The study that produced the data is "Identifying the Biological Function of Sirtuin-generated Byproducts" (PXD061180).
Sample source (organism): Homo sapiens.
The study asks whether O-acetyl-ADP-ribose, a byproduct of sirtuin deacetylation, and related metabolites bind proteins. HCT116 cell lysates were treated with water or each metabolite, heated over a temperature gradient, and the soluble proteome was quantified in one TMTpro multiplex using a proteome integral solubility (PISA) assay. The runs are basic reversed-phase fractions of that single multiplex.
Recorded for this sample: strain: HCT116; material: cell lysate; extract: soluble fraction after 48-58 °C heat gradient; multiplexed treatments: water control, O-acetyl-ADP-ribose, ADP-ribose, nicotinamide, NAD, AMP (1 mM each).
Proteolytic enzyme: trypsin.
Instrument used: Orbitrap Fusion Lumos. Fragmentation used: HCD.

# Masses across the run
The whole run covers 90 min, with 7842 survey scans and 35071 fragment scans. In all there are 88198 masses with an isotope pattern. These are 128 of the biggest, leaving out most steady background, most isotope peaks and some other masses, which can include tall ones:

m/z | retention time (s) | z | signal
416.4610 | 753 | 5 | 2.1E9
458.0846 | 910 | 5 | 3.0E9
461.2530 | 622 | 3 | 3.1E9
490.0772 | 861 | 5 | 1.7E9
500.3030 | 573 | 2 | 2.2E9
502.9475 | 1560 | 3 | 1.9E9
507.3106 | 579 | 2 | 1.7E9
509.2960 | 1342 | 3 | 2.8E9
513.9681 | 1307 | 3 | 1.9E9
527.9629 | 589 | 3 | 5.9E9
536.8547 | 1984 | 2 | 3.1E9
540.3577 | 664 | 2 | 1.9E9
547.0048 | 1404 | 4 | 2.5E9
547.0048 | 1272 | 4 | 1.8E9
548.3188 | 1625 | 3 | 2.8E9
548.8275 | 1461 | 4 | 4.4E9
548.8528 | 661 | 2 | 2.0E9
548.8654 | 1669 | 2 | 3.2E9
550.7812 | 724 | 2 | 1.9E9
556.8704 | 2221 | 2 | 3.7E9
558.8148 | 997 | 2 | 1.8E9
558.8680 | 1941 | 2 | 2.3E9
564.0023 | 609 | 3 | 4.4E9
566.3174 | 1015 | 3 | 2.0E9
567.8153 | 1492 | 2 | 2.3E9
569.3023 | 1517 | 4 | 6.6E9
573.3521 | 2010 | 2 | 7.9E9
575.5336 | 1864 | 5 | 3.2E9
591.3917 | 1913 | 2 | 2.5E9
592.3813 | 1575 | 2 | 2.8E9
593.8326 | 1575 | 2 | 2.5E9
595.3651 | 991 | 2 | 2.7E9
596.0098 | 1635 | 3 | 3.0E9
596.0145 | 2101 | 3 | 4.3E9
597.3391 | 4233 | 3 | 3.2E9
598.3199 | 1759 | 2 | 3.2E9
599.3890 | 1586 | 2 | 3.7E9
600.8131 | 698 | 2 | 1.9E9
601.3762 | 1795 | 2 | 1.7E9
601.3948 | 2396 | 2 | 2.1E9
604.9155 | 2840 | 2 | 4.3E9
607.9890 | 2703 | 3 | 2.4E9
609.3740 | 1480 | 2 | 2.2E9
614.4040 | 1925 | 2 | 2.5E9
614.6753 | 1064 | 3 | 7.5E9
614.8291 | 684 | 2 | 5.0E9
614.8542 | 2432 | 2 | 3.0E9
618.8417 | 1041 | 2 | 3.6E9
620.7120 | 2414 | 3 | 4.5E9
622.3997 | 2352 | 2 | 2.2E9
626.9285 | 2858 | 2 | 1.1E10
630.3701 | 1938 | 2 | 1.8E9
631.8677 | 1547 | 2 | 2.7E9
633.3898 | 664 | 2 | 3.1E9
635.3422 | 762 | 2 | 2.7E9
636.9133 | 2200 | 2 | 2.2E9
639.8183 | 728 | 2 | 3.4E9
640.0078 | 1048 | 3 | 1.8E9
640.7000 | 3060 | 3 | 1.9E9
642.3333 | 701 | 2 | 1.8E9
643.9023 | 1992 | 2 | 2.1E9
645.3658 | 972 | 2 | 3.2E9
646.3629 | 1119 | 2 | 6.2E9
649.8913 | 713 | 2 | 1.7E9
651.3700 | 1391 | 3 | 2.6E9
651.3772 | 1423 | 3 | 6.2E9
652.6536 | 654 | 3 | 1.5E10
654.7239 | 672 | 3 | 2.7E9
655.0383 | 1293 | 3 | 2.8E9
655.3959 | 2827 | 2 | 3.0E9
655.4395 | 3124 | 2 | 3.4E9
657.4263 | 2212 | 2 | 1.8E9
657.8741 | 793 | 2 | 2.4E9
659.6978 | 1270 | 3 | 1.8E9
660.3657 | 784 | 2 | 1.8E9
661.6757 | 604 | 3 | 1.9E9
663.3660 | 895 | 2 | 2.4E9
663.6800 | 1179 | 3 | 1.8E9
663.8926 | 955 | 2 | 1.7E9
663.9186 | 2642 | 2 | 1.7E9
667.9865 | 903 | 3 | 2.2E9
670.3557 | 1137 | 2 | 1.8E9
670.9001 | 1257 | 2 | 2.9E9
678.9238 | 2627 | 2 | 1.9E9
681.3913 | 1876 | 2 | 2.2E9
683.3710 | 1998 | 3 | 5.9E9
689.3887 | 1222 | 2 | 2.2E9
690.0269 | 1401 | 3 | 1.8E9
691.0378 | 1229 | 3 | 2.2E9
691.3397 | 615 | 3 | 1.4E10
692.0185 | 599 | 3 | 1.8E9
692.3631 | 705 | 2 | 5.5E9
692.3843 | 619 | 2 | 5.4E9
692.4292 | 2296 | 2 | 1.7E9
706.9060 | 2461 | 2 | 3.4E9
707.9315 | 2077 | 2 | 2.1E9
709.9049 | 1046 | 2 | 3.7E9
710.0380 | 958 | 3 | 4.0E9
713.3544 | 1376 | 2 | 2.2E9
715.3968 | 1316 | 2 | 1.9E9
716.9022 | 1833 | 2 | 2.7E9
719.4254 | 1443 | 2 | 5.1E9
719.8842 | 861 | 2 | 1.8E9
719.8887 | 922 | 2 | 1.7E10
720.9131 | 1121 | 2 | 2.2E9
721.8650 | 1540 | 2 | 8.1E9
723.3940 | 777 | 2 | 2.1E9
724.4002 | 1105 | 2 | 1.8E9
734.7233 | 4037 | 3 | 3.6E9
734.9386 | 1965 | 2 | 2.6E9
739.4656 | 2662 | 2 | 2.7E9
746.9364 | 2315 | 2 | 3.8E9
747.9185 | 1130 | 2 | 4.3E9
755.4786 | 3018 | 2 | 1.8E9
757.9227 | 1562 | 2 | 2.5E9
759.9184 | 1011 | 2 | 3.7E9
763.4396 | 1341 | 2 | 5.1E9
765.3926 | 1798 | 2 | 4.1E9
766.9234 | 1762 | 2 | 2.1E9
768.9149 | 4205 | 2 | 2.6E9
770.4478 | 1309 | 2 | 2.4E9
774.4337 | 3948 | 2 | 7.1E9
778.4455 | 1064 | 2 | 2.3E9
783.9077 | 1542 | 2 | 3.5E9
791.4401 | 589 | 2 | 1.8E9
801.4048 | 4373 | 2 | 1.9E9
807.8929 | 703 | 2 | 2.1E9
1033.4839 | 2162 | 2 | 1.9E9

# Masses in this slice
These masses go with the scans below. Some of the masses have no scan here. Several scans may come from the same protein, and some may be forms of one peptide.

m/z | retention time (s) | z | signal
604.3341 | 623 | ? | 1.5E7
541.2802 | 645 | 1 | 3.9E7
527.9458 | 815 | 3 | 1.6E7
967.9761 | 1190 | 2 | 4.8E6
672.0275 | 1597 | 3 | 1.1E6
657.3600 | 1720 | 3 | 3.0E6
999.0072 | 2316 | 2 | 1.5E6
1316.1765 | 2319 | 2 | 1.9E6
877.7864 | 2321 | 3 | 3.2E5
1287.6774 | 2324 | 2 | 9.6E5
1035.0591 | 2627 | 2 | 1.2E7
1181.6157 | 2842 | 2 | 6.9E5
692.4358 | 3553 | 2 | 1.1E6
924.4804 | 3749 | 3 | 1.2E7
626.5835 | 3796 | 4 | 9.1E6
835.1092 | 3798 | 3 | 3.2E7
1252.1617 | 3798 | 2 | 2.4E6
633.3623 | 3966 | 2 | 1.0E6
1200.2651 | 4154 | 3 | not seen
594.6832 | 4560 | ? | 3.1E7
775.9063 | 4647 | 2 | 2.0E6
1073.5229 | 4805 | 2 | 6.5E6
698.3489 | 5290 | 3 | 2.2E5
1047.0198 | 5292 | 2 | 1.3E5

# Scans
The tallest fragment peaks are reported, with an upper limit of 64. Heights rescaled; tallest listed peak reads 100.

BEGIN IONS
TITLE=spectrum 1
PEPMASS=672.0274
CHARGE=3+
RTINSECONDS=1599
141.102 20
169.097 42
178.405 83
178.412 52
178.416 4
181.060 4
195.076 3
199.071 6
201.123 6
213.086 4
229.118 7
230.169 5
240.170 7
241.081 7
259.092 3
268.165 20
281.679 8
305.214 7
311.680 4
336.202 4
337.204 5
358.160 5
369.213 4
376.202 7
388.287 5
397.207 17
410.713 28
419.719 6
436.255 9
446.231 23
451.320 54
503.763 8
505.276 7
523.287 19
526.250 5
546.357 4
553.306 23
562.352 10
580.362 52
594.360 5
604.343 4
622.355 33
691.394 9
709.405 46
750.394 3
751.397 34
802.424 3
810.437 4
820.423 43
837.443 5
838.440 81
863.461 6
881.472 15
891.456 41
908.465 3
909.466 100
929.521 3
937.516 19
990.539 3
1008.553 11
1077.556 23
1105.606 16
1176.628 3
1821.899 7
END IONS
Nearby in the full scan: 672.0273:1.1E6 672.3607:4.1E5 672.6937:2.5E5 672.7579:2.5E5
Sequence: [+304.2071]-MSVESAPAVEEEK[+304.2071]
Est. probability: 0.99
Fragment assignments:
- y1, 451.32
- y2, 580.36
- y3, 709.41
- y5, 937.52
- y6, 1008.55
- y7, 1105.61
- y7^2, 553.31
- b1, 436.26
- b2, 523.29
- b3, 622.36
- b4, 751.40
- b6, 909.47
- b8, 1077.56
- b9, 1176.63
- y2-H2O, 562.35
- y2-H2O^2, 281.68
- y3-H2O, 691.39
- y6-H2O, 990.54
- b2-H2O, 505.28
- b3-H2O, 604.34
- b5-H2O, 820.42
- b6-H2O, 891.46
- a3, 594.36
- a6, 881.47
- AP-CO internal, 141.10
- AP internal, 169.10
- VE-CO internal, 201.12
- VE internal, 229.12
- EE-H2O internal, 241.08
- EE internal, 259.09
- PAV internal, 268.17
- VEE internal, 358.16
- PAVE internal, 397.21
- PAVEE internal, 526.25
- whole tag, 305.21

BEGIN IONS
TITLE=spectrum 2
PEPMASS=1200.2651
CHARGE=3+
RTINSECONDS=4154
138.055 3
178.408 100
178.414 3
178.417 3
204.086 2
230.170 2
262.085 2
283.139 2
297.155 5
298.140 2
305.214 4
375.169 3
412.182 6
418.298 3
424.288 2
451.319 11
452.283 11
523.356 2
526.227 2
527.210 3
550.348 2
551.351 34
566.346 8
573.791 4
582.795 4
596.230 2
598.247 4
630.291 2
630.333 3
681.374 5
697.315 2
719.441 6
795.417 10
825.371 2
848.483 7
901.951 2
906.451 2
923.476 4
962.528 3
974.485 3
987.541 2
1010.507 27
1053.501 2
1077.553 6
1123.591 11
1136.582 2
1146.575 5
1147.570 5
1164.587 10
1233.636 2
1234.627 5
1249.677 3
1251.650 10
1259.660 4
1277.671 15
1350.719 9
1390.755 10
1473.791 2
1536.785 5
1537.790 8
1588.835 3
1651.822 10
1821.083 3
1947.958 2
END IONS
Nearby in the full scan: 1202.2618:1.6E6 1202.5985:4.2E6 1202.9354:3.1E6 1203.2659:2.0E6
Sequence: [+304.2071]-FVPAENDSILM[+15.9949]NPAQDGEVQLSQNDDK[+304.2071]
Est. probability: 0.99
Fragment assignments:
- y1, 451.32
- y2, 566.35
- y3, 681.37
- y4, 795.42
- y5, 923.48
- y6, 1010.51
- y7, 1123.59
- y8, 1251.65
- y9, 1350.72
- y11, 1536.79
- y15^2, 974.49
- b1, 452.28
- b2, 551.35
- b4, 719.44
- b5, 848.48
- b6, 962.53
- b7, 1077.55
- b8, 1164.59
- b9, 1277.67
- b10, 1390.76
- b11, 1537.79
- b12, 1651.82
- y5-NH3, 906.45
- y8-H2O, 1233.64
- y8-NH3, 1234.63
- b8-H2O, 1146.58
- b9-H2O, 1259.66
- b11-CH4SO, 1473.79
- a1, 424.29
- a2, 523.36
- a9, 1249.68
- M[+15.9949]N internal, 262.09
- NPA internal, 283.14
- PAQ internal, 297.16
- PAE internal, 298.14
- LM[+15.9949]N internal, 375.17
- PAEN internal, 412.18
- PAEND internal, 527.21
- PAQDGE internal, 598.25
- whole tag, 305.21
- b8-H2O M+1, 1147.57

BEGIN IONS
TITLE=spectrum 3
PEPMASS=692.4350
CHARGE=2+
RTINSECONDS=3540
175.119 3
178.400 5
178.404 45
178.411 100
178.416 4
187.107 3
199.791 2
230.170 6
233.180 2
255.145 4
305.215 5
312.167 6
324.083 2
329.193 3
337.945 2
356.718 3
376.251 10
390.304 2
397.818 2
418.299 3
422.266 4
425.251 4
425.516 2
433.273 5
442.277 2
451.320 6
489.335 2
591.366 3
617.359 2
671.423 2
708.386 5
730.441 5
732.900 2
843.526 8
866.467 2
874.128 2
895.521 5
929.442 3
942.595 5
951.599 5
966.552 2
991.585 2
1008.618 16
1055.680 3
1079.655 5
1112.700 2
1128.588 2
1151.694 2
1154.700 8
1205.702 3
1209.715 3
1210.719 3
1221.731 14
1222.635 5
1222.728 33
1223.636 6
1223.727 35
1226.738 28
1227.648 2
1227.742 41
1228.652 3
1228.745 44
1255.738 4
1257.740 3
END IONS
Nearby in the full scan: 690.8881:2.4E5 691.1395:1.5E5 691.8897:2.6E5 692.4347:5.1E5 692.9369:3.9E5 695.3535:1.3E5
Sequence: [+304.2071]-AGPSLLVLGPR
Est. probability: 0.99
Fragment assignments:
- y1, 175.12
- y3, 329.19
- y4, 442.28
- y9, 951.60
- y10, 1008.62
- b1, 376.25
- b2, 433.27
- b4, 617.36
- b5, 730.44
- b6, 843.53
- b7, 942.60
- b8, 1055.68
- b9, 1112.70
- y2-NH3, 255.15
- y3-NH3, 312.17
- y4-NH3, 425.25
- y10-NH3, 991.59
- whole tag, 305.22

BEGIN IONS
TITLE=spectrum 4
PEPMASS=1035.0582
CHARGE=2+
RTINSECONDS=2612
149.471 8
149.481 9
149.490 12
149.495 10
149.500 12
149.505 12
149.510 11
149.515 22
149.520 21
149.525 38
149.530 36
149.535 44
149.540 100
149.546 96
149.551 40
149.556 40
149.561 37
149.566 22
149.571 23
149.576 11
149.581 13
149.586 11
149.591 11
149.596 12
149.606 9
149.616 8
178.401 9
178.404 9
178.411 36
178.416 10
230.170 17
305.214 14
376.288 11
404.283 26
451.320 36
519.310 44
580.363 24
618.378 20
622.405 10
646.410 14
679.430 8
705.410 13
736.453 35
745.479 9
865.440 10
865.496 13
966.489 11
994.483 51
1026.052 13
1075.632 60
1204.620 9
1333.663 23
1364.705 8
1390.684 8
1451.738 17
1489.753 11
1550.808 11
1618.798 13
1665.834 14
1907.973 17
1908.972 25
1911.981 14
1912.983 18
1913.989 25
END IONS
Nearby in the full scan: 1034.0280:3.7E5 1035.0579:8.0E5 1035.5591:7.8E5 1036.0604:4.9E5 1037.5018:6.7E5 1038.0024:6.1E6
Sequence: [+304.2071]-VDVSC[+57.0215]EPLEGVEK[+304.2071]
Est. probability: 0.99
Fragment assignments:
- y1, 451.32
- y2, 580.36
- y3, 679.43
- y4, 736.45
- y5, 865.50
- y7, 1075.63
- y9, 1364.71
- y10, 1451.74
- y11, 1550.81
- y12, 1665.83
- b1, 404.28
- b2, 519.31
- b3, 618.38
- b4, 705.41
- b5, 865.44
- b6, 994.48
- b8, 1204.62
- b9, 1333.66
- b10, 1390.68
- b11, 1489.75
- b12, 1618.80
- a1, 376.29
- a6, 966.49
- precursor-H2O^2, 1026.05
- whole tag, 305.21

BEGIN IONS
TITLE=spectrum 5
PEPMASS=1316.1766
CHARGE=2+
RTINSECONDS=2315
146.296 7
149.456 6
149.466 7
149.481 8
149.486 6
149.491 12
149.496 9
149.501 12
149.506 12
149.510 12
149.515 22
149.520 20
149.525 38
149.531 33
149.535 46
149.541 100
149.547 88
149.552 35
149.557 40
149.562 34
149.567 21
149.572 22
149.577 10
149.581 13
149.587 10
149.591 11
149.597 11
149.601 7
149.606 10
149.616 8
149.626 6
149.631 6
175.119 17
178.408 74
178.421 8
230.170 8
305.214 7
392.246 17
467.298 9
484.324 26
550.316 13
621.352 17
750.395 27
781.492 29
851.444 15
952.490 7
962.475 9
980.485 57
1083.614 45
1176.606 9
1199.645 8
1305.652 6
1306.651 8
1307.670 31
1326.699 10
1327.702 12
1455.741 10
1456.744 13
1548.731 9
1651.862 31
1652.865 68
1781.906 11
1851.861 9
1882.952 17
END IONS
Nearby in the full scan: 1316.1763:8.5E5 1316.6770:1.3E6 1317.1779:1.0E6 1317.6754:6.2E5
Sequence: [+304.2071]-SGTAETEPVEQDSSQPSLPLVR
Est. probability: 0.99
Fragment assignments:
- y1, 175.12
- y4, 484.32
- y7, 781.49
- y10, 1083.61
- y12, 1326.70
- y13, 1455.74
- y15, 1651.86
- b1, 392.25
- b3, 550.32
- b4, 621.35
- b5, 750.40
- b6, 851.44
- b7, 980.49
- b9, 1176.61
- b10, 1305.65
- b12, 1548.73
- y4-NH3, 467.30
- b7-H2O, 962.48
- a7, 952.49
- precursor-NH3^2, 1307.67
- whole tag, 305.21
- b10 M+1, 1306.65
- y12 M+1, 1327.70
- y13 M+1, 1456.74

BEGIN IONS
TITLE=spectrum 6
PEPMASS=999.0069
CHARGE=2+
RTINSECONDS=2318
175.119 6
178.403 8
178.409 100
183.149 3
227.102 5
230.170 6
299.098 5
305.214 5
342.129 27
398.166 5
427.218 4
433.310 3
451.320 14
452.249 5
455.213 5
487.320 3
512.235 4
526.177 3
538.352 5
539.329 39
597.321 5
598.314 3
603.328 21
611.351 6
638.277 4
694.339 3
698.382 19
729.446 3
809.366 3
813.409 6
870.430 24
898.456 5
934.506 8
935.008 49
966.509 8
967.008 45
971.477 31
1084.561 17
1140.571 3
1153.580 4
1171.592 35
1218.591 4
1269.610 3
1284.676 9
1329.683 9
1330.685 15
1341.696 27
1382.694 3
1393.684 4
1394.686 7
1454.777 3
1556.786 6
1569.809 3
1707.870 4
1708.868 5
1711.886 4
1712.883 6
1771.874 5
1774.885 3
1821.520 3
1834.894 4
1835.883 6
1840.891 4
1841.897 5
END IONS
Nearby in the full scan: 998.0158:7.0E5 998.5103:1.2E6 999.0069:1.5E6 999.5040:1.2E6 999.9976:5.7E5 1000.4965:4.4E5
Sequence: NSPEDLGLSLTGDSC[+57.0215]K[+304.2071]
Est. probability: 0.90
Fragment assignments:
- y1, 451.32
- y2, 611.35
- y3, 698.38
- y4, 813.41
- y5, 870.43
- y6, 971.48
- y7, 1084.56
- y8, 1171.59
- y9, 1284.68
- y10, 1341.70
- y11, 1454.78
- y12, 1569.81
- y14^2, 898.46
- y1-H2O, 433.31
- y8-H2O, 1153.58
- b5-NH3, 526.18
- b6-H2O, 638.28
- b8-NH3, 809.37
- PED internal, 342.13
- PEDL internal, 455.21
- PEDLG internal, 512.24
- whole tag, 305.21

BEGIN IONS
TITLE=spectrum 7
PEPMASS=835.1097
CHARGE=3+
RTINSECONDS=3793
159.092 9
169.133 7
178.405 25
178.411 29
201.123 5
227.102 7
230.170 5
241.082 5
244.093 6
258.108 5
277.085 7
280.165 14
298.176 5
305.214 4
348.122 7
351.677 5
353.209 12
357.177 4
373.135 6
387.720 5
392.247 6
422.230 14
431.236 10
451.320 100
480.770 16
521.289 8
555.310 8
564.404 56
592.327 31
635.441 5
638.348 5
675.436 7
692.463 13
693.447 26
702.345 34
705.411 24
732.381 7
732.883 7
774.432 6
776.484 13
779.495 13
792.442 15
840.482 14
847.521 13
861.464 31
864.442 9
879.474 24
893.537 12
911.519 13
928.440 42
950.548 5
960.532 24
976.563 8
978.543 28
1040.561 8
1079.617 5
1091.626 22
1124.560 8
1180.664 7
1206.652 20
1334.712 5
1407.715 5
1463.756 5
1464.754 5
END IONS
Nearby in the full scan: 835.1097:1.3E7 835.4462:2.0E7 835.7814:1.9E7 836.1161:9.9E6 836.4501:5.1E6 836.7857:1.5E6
Sequence: [+304.2071]-SEALSSVLDQEEAM[+15.9949]EIK[+304.2071]
Est. probability: 0.99
Fragment assignments:
- y1, 451.32
- y2, 564.40
- y3, 693.45
- y4, 840.48
- y5, 911.52
- y6, 1040.56
- b1, 392.25
- b2, 521.29
- b3, 592.33
- b4, 705.41
- b5, 792.44
- b6, 879.47
- b7, 978.54
- b8, 1091.63
- b9, 1206.65
- b10, 1334.71
- b11, 1463.76
- y3-H2O, 675.44
- y4-CH4SO, 776.48
- y5-CH4SO, 847.52
- y6-CH4SO, 976.56
- b5-H2O, 774.43
- b6-H2O, 861.46
- b7-H2O, 960.53
- a7, 950.55
- LS internal, 201.12
- DQ internal, 244.09
- QE internal, 258.11
- M[+15.9949]E internal, 277.09
- EAM[+15.9949] internal, 348.12
- LDQ internal, 357.18
- DQE internal, 373.14
- whole tag, 305.21
- b11 M+1, 1464.75

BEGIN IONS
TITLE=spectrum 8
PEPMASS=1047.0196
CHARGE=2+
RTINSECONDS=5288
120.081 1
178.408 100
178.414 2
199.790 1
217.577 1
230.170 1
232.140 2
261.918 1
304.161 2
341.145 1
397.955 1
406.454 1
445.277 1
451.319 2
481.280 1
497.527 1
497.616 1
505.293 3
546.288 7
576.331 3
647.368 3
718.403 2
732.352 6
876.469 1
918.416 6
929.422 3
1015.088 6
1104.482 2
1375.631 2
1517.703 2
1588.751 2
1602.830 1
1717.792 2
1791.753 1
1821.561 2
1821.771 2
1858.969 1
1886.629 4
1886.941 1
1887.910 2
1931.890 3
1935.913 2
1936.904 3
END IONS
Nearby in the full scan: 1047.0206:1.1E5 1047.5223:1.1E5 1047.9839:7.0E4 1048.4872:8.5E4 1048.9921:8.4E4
Sequence: [+304.2071]-AEAAASALADADADLEER
Est. probability: 0.99
Fragment assignments:
- y2, 304.16
- y4, 546.29
- y6, 732.35
- y8, 918.42
- y10, 1104.48
- y13, 1375.63
- y15, 1517.70
- y16, 1588.75
- y17, 1717.79
- b2, 505.29
- b3, 576.33
- b4, 647.37
- b5, 718.40
- b7, 876.47

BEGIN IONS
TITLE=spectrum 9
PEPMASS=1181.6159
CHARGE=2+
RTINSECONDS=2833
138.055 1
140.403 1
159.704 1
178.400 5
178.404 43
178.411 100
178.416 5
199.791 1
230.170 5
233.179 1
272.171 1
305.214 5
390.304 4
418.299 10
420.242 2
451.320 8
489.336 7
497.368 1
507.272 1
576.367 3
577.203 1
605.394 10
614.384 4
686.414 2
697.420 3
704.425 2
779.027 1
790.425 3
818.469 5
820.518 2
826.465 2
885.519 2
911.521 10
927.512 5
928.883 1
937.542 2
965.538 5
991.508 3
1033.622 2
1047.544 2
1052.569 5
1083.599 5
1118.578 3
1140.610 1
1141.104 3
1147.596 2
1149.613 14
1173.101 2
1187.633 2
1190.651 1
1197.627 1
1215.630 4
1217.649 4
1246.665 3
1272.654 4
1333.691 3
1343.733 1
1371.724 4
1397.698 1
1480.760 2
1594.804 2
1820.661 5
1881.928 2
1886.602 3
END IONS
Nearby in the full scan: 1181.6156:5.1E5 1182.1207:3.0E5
Sequence: [+304.2071]-LASQNFSYGVTEM[+15.9949]YK[+304.2071]
Est. probability: 0.99
Fragment assignments:
- y1, 451.32
- y2, 614.38
- y5, 991.51
- y7, 1147.60
- y9, 1397.70
- b1, 418.30
- b2, 489.34
- b3, 576.37
- b4, 704.43
- b5, 818.47
- b6, 965.54
- b7, 1052.57
- b8, 1215.63
- b9, 1272.65
- b10, 1371.72
- y3-CH4SO, 697.42
- y4-CH4SO, 826.47
- y5-CH4SO, 927.51
- y7-CH4SO, 1083.60
- y8-CH4SO, 1246.67
- y9-CH4SO, 1333.69
- y10-CH4SO, 1480.76
- y11-CH4SO, 1594.80
- b4-H2O, 686.41
- b8-H2O, 1197.63
- a1, 390.30
- a6, 937.54
- a8, 1187.63
- a10, 1343.73
- precursor-CH4SO^2, 1149.61
- precursor-NH3^2, 1173.10
- whole tag, 305.21

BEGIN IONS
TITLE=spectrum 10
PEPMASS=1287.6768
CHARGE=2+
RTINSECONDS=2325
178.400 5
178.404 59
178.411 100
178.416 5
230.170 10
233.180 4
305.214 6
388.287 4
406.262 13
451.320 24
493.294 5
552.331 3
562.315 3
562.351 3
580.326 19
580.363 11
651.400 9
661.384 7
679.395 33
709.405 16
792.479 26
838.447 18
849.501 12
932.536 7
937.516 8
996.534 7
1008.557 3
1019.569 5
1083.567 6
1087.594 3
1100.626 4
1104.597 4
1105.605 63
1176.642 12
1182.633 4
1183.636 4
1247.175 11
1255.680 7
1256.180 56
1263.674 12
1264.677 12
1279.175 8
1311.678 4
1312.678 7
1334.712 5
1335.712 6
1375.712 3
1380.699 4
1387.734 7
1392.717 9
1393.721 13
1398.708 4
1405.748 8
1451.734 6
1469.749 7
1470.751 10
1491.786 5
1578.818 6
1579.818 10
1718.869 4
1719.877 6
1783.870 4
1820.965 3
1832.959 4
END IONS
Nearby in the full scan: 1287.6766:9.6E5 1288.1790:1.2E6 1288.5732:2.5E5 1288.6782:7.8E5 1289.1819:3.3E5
Relative to scan 1, the neutral mass is about 560.28 Da heavier. Shared peaks include that scan's y1, y2, y3, y5, y6 and y7. Shifted by that mass: that scan's b1 to 996.53 (b7 here), b2 to 1083.57 (b8 here), b3 to 1182.63 (b9 here), b4 to 1311.68 (b10 here), b6 to 1469.75 (b12 here).
Sequence: [+304.2071]-TSSVLGM[+15.9949]SVESAPAVEEEK[+304.2071]
Est. probability: 0.99
Fragment assignments:
- y1, 451.32
- y2, 580.36
- y3, 709.41
- y4, 838.45
- y5, 937.52
- y6, 1008.56
- y7, 1105.61
- y8, 1176.64
- y9, 1263.67
- y10, 1392.72
- y11, 1491.79
- y12, 1578.82
- b1, 406.26
- b2, 493.29
- b3, 580.33
- b4, 679.40
- b5, 792.48
- b6, 849.50
- b7, 996.53
- b8, 1083.57
- b9, 1182.63
- b10, 1311.68
- b11, 1398.71
- b12, 1469.75
- y2-H2O, 562.35
- y7-H2O, 1087.59
- y14-CH4SO, 1718.87
- b3-H2O, 562.32
- b4-H2O, 661.38
- b7-CH4SO, 932.54
- b8-CH4SO, 1019.57
- b11-CH4SO, 1334.71
- b11-H2O, 1380.70
- b12-CH4SO, 1405.75
- b12-H2O, 1451.73
- a3, 552.33
- a4, 651.40
- precursor-CH4SO^2, 1255.68
- precursor-NH3^2, 1279.18
- whole tag, 305.21
- b9 M+1, 1183.64
- y9 M+1, 1264.68
- b11-CH4SO M+1, 1335.71
- y10 M+1, 1393.72
- b12 M+1, 1470.75
- y12 M+1, 1579.82
- y14-CH4SO M+1, 1719.88

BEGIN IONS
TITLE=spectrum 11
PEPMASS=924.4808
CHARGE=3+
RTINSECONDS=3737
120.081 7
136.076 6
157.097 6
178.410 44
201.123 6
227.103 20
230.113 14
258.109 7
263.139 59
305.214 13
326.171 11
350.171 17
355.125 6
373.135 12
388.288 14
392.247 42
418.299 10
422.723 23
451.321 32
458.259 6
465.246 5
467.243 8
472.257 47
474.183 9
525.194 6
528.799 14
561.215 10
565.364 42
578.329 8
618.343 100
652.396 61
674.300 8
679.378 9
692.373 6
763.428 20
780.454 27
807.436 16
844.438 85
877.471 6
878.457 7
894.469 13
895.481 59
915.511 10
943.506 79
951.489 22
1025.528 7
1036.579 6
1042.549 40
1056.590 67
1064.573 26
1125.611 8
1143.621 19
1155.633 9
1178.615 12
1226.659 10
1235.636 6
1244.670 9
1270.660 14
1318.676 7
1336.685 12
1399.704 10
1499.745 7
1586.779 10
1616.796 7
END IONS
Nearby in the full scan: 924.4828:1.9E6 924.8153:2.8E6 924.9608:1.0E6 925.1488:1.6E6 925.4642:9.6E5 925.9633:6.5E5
Sequence: [+304.2071]-SPEPEVLSTQEDLFDQSNK[+304.2071]
Est. probability: 0.99
Fragment assignments:
- y1, 451.32
- y2, 565.36
- y3, 652.40
- y4, 780.45
- y5, 895.48
- y6, 1042.55
- y7, 1155.63
- y8, 1270.66
- y9, 1399.70
- b1, 392.25
- b3, 618.34
- b5, 844.44
- b6, 943.51
- b7, 1056.59
- b8, 1143.62
- b9, 1244.67
- b12, 1616.80
- y4-NH3, 763.43
- y5-H2O, 877.47
- y5-NH3, 878.46
- y6-NH3, 1025.53
- b8-H2O, 1125.61
- b9-H2O, 1226.66
- a6, 915.51
- LS internal, 201.12
- PE internal, 227.10
- TQ internal, 230.11
- QE internal, 258.11
- PEV internal, 326.17
- QED-H2O internal, 355.13
- QED internal, 373.14
- TQED internal, 474.18
- F immonium, 120.08
- whole tag, 305.21

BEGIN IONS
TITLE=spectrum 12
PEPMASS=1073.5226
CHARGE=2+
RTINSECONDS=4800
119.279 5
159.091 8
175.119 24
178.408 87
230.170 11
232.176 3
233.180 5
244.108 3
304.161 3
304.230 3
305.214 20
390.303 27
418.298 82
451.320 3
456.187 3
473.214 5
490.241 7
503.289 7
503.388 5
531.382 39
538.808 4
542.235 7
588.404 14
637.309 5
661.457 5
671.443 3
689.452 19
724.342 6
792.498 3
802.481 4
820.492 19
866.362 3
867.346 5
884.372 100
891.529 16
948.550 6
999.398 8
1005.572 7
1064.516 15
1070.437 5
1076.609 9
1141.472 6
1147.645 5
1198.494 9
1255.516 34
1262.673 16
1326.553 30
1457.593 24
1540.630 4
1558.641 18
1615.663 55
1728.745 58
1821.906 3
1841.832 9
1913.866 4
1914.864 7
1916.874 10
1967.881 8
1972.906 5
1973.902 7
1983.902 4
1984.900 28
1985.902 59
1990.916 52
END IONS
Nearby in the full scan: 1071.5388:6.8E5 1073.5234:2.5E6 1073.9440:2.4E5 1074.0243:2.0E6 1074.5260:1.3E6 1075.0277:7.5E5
Sequence: unassigned

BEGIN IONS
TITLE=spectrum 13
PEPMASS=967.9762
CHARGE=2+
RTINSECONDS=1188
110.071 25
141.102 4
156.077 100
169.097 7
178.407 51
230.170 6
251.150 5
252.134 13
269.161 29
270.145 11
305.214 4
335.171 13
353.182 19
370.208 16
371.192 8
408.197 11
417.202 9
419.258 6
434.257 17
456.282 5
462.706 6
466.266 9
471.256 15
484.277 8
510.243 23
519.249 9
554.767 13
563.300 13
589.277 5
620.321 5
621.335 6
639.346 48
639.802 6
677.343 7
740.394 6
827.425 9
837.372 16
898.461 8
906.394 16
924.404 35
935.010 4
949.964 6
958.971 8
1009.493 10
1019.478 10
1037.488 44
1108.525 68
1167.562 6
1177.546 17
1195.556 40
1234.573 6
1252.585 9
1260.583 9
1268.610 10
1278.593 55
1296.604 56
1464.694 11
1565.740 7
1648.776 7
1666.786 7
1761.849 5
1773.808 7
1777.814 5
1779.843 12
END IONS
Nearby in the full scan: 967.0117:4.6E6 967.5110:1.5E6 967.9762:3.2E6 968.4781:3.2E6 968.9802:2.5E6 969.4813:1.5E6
Sequence: [+304.2071]-EEGGC[+57.0215]SLASTPATTLH
Est. probability: 0.99
Fragment assignments:
- y1, 156.08
- y2, 269.16
- y3, 370.21
- y4, 471.26
- y6, 639.35
- y7, 740.39
- y8, 827.43
- y9, 898.46
- b1, 434.26
- b2, 563.30
- b3, 620.32
- b4, 677.34
- b5, 837.37
- b6, 924.40
- b7, 1037.49
- b8, 1108.53
- b9, 1195.56
- b10, 1296.60
- b12, 1464.69
- b13, 1565.74
- b14, 1666.79
- y2-H2O, 251.15
- y6-H2O, 621.34
- b6-H2O, 906.39
- b7-H2O, 1019.48
- b9-H2O, 1177.55
- b10-H2O, 1278.59
- b14-H2O, 1648.78
- b15-H2O, 1761.85
- a7, 1009.49
- a9, 1167.56
- a10, 1268.61
- precursor-H2O^2, 958.97
- PA-CO internal, 141.10
- PA internal, 169.10
- TPA-H2O internal, 252.13
- TPA internal, 270.15
- TPAT internal, 371.19
- PATTL internal, 484.28
- H immonium, 110.07
- whole tag, 305.21

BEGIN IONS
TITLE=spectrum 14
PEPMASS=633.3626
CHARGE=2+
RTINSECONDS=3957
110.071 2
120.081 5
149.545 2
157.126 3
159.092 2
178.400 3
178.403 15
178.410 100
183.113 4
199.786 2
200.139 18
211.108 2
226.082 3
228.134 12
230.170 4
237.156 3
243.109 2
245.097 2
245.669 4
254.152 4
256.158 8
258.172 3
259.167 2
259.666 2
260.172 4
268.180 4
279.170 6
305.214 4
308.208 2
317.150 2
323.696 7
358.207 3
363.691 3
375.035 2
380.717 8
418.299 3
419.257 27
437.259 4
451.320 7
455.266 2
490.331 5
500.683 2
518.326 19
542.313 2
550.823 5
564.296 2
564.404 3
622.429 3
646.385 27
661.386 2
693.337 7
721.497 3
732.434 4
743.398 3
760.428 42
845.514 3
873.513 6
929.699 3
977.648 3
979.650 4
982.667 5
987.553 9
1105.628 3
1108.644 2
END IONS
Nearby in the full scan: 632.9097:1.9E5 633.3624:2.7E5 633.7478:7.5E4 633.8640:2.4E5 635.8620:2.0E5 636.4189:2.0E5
Sequence: [+304.2071]-NVQNINLF
Est. probability: 0.99
Fragment assignments:
- y2, 279.17
- b1, 419.26
- b2, 518.33
- b3, 646.39
- b4, 760.43
- b5, 873.51
- b6, 987.55
- b4-NH3, 743.40
- a2, 490.33
- a4, 732.43
- a5, 845.51
- F immonium, 120.08
- whole tag, 305.21

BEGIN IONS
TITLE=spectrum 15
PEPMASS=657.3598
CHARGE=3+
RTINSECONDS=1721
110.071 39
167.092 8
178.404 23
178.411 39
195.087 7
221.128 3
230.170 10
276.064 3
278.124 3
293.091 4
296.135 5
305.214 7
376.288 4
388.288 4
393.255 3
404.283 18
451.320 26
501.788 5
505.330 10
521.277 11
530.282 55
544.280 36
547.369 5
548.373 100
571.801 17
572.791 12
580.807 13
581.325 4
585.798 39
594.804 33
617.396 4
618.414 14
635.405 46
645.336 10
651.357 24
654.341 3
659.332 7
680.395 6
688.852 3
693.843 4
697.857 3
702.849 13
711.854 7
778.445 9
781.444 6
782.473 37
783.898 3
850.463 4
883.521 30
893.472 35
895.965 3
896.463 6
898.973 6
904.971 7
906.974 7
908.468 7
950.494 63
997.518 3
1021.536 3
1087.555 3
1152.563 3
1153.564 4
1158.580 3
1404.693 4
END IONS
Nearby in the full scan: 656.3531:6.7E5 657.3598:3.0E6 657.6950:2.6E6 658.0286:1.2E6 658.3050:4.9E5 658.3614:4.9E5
Sequence: [+304.2071]-PARSEDMPFSPK[+304.2071]
Est. probability: 0.50
Alternatives: none of these (0.50)
Fragment assignments:
- y1, 451.32
- y2, 548.37
- y3, 635.41
- y4, 782.47
- b8^2, 594.80
- b10^2, 711.85
- y3-H2O, 617.40
- b8-H2O^2, 585.80
- b9-H2O^2, 659.33
- b10-H2O, 1404.69
- b10-H2O^2, 702.85
- precursor-H2O^3, 651.36
- whole tag, 305.21

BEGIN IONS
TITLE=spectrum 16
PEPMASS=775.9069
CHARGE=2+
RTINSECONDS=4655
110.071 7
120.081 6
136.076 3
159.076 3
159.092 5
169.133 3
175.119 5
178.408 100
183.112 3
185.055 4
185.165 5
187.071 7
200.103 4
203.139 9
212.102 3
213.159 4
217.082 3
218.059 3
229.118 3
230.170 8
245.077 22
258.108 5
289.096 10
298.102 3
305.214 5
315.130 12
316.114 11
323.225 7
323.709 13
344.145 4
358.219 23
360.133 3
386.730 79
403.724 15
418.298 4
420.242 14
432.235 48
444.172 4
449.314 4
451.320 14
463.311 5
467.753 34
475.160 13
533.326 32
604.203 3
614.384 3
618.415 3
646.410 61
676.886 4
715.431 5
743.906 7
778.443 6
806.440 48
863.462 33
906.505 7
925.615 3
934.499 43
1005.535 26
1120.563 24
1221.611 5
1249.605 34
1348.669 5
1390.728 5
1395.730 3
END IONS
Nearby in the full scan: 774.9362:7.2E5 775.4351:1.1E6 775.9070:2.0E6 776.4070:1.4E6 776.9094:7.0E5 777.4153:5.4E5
Sequence: [+304.2071]-DILC[+57.0215]GAADEVLA
Est. probability: 0.99
Fragment assignments:
- y2, 203.14
- b1, 420.24
- b2, 533.33
- b3, 646.41
- b4, 806.44
- b5, 863.46
- b6, 934.50
- b7, 1005.54
- b8, 1120.56
- b9, 1249.61
- b10, 1348.67
- a3, 618.42
- a4, 778.44
- a6, 906.51
- a9, 1221.61
- GAA internal, 200.10
- AAD internal, 258.11
- C[+57.0215]GA internal, 289.10
- ADE-H2O internal, 298.10
- GAAD internal, 315.13
- ADE internal, 316.11
- DEV internal, 344.15
- C[+57.0215]GAA internal, 360.13
- whole tag, 305.21

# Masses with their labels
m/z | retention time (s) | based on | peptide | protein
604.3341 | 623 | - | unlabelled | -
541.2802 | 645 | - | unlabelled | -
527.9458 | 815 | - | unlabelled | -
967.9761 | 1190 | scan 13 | [+304.2071]-EEGGC[+57.0215]SLASTPATTLH | TP53BP1
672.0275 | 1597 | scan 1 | [+304.2071]-MSVESAPAVEEEK[+304.2071] | TP53BP1
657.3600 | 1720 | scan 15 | [+304.2071]-PARSEDMPFSPK[+304.2071] (uncertain) | TP53BP1, if the peptide is right
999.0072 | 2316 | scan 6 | NSPEDLGLSLTGDSC[+57.0215]K[+304.2071] | TP53BP1
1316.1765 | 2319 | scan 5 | [+304.2071]-SGTAETEPVEQDSSQPSLPLVR | TP53BP1
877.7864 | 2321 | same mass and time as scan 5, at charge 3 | [+304.2071]-SGTAETEPVEQDSSQPSLPLVR | TP53BP1
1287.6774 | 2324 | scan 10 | [+304.2071]-TSSVLGM[+15.9949]SVESAPAVEEEK[+304.2071] | TP53BP1
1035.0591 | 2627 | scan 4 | [+304.2071]-VDVSC[+57.0215]EPLEGVEK[+304.2071] | TP53BP1
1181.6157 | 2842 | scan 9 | [+304.2071]-LASQNFSYGVTEM[+15.9949]YK[+304.2071] | L2HGDH
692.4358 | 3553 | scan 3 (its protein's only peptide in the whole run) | [+304.2071]-AGPSLLVLGPR | MYO18A (rests on one peptide)
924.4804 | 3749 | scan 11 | [+304.2071]-SPEPEVLSTQEDLFDQSNK[+304.2071] | TP53BP1
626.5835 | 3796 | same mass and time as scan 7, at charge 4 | [+304.2071]-SEALSSVLDQEEAM[+15.9949]EIK[+304.2071] | TP53BP1
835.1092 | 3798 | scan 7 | [+304.2071]-SEALSSVLDQEEAM[+15.9949]EIK[+304.2071] | TP53BP1
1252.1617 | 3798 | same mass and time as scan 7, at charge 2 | [+304.2071]-SEALSSVLDQEEAM[+15.9949]EIK[+304.2071] | TP53BP1
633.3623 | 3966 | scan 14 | [+304.2071]-NVQNINLF | SNRNP200
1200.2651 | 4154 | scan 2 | [+304.2071]-FVPAENDSILM[+15.9949]NPAQDGEVQLSQNDDK[+304.2071] | TP53BP1
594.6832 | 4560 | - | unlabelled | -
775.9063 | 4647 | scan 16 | [+304.2071]-DILC[+57.0215]GAADEVLA | SNRNP200
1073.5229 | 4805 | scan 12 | unlabelled | -
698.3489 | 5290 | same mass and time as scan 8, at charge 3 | [+304.2071]-AEAAASALADADADLEER | CHMP2A
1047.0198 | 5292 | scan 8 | [+304.2071]-AEAAASALADADADLEER | CHMP2A

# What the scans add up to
- Scans 1, 2, 4, 5, 6, 7, 10, 11 and 13: 9 peptides of TP53-binding protein 1 (TP53BP1, Q12888). These scans cover residues 117-135, 294-312, 325-340, 499-514, 559-585, 635-651, 768-780 and 818-839 of its 1972 residues. Scan 15 may belong here too.
- Scans 14 and 16: 2 peptides of U5 small nuclear ribonucleoprotein 200 kDa helicase (SNRNP200, O75643). These scans cover residues 130-141 and 1444-1451 of its 2136 residues.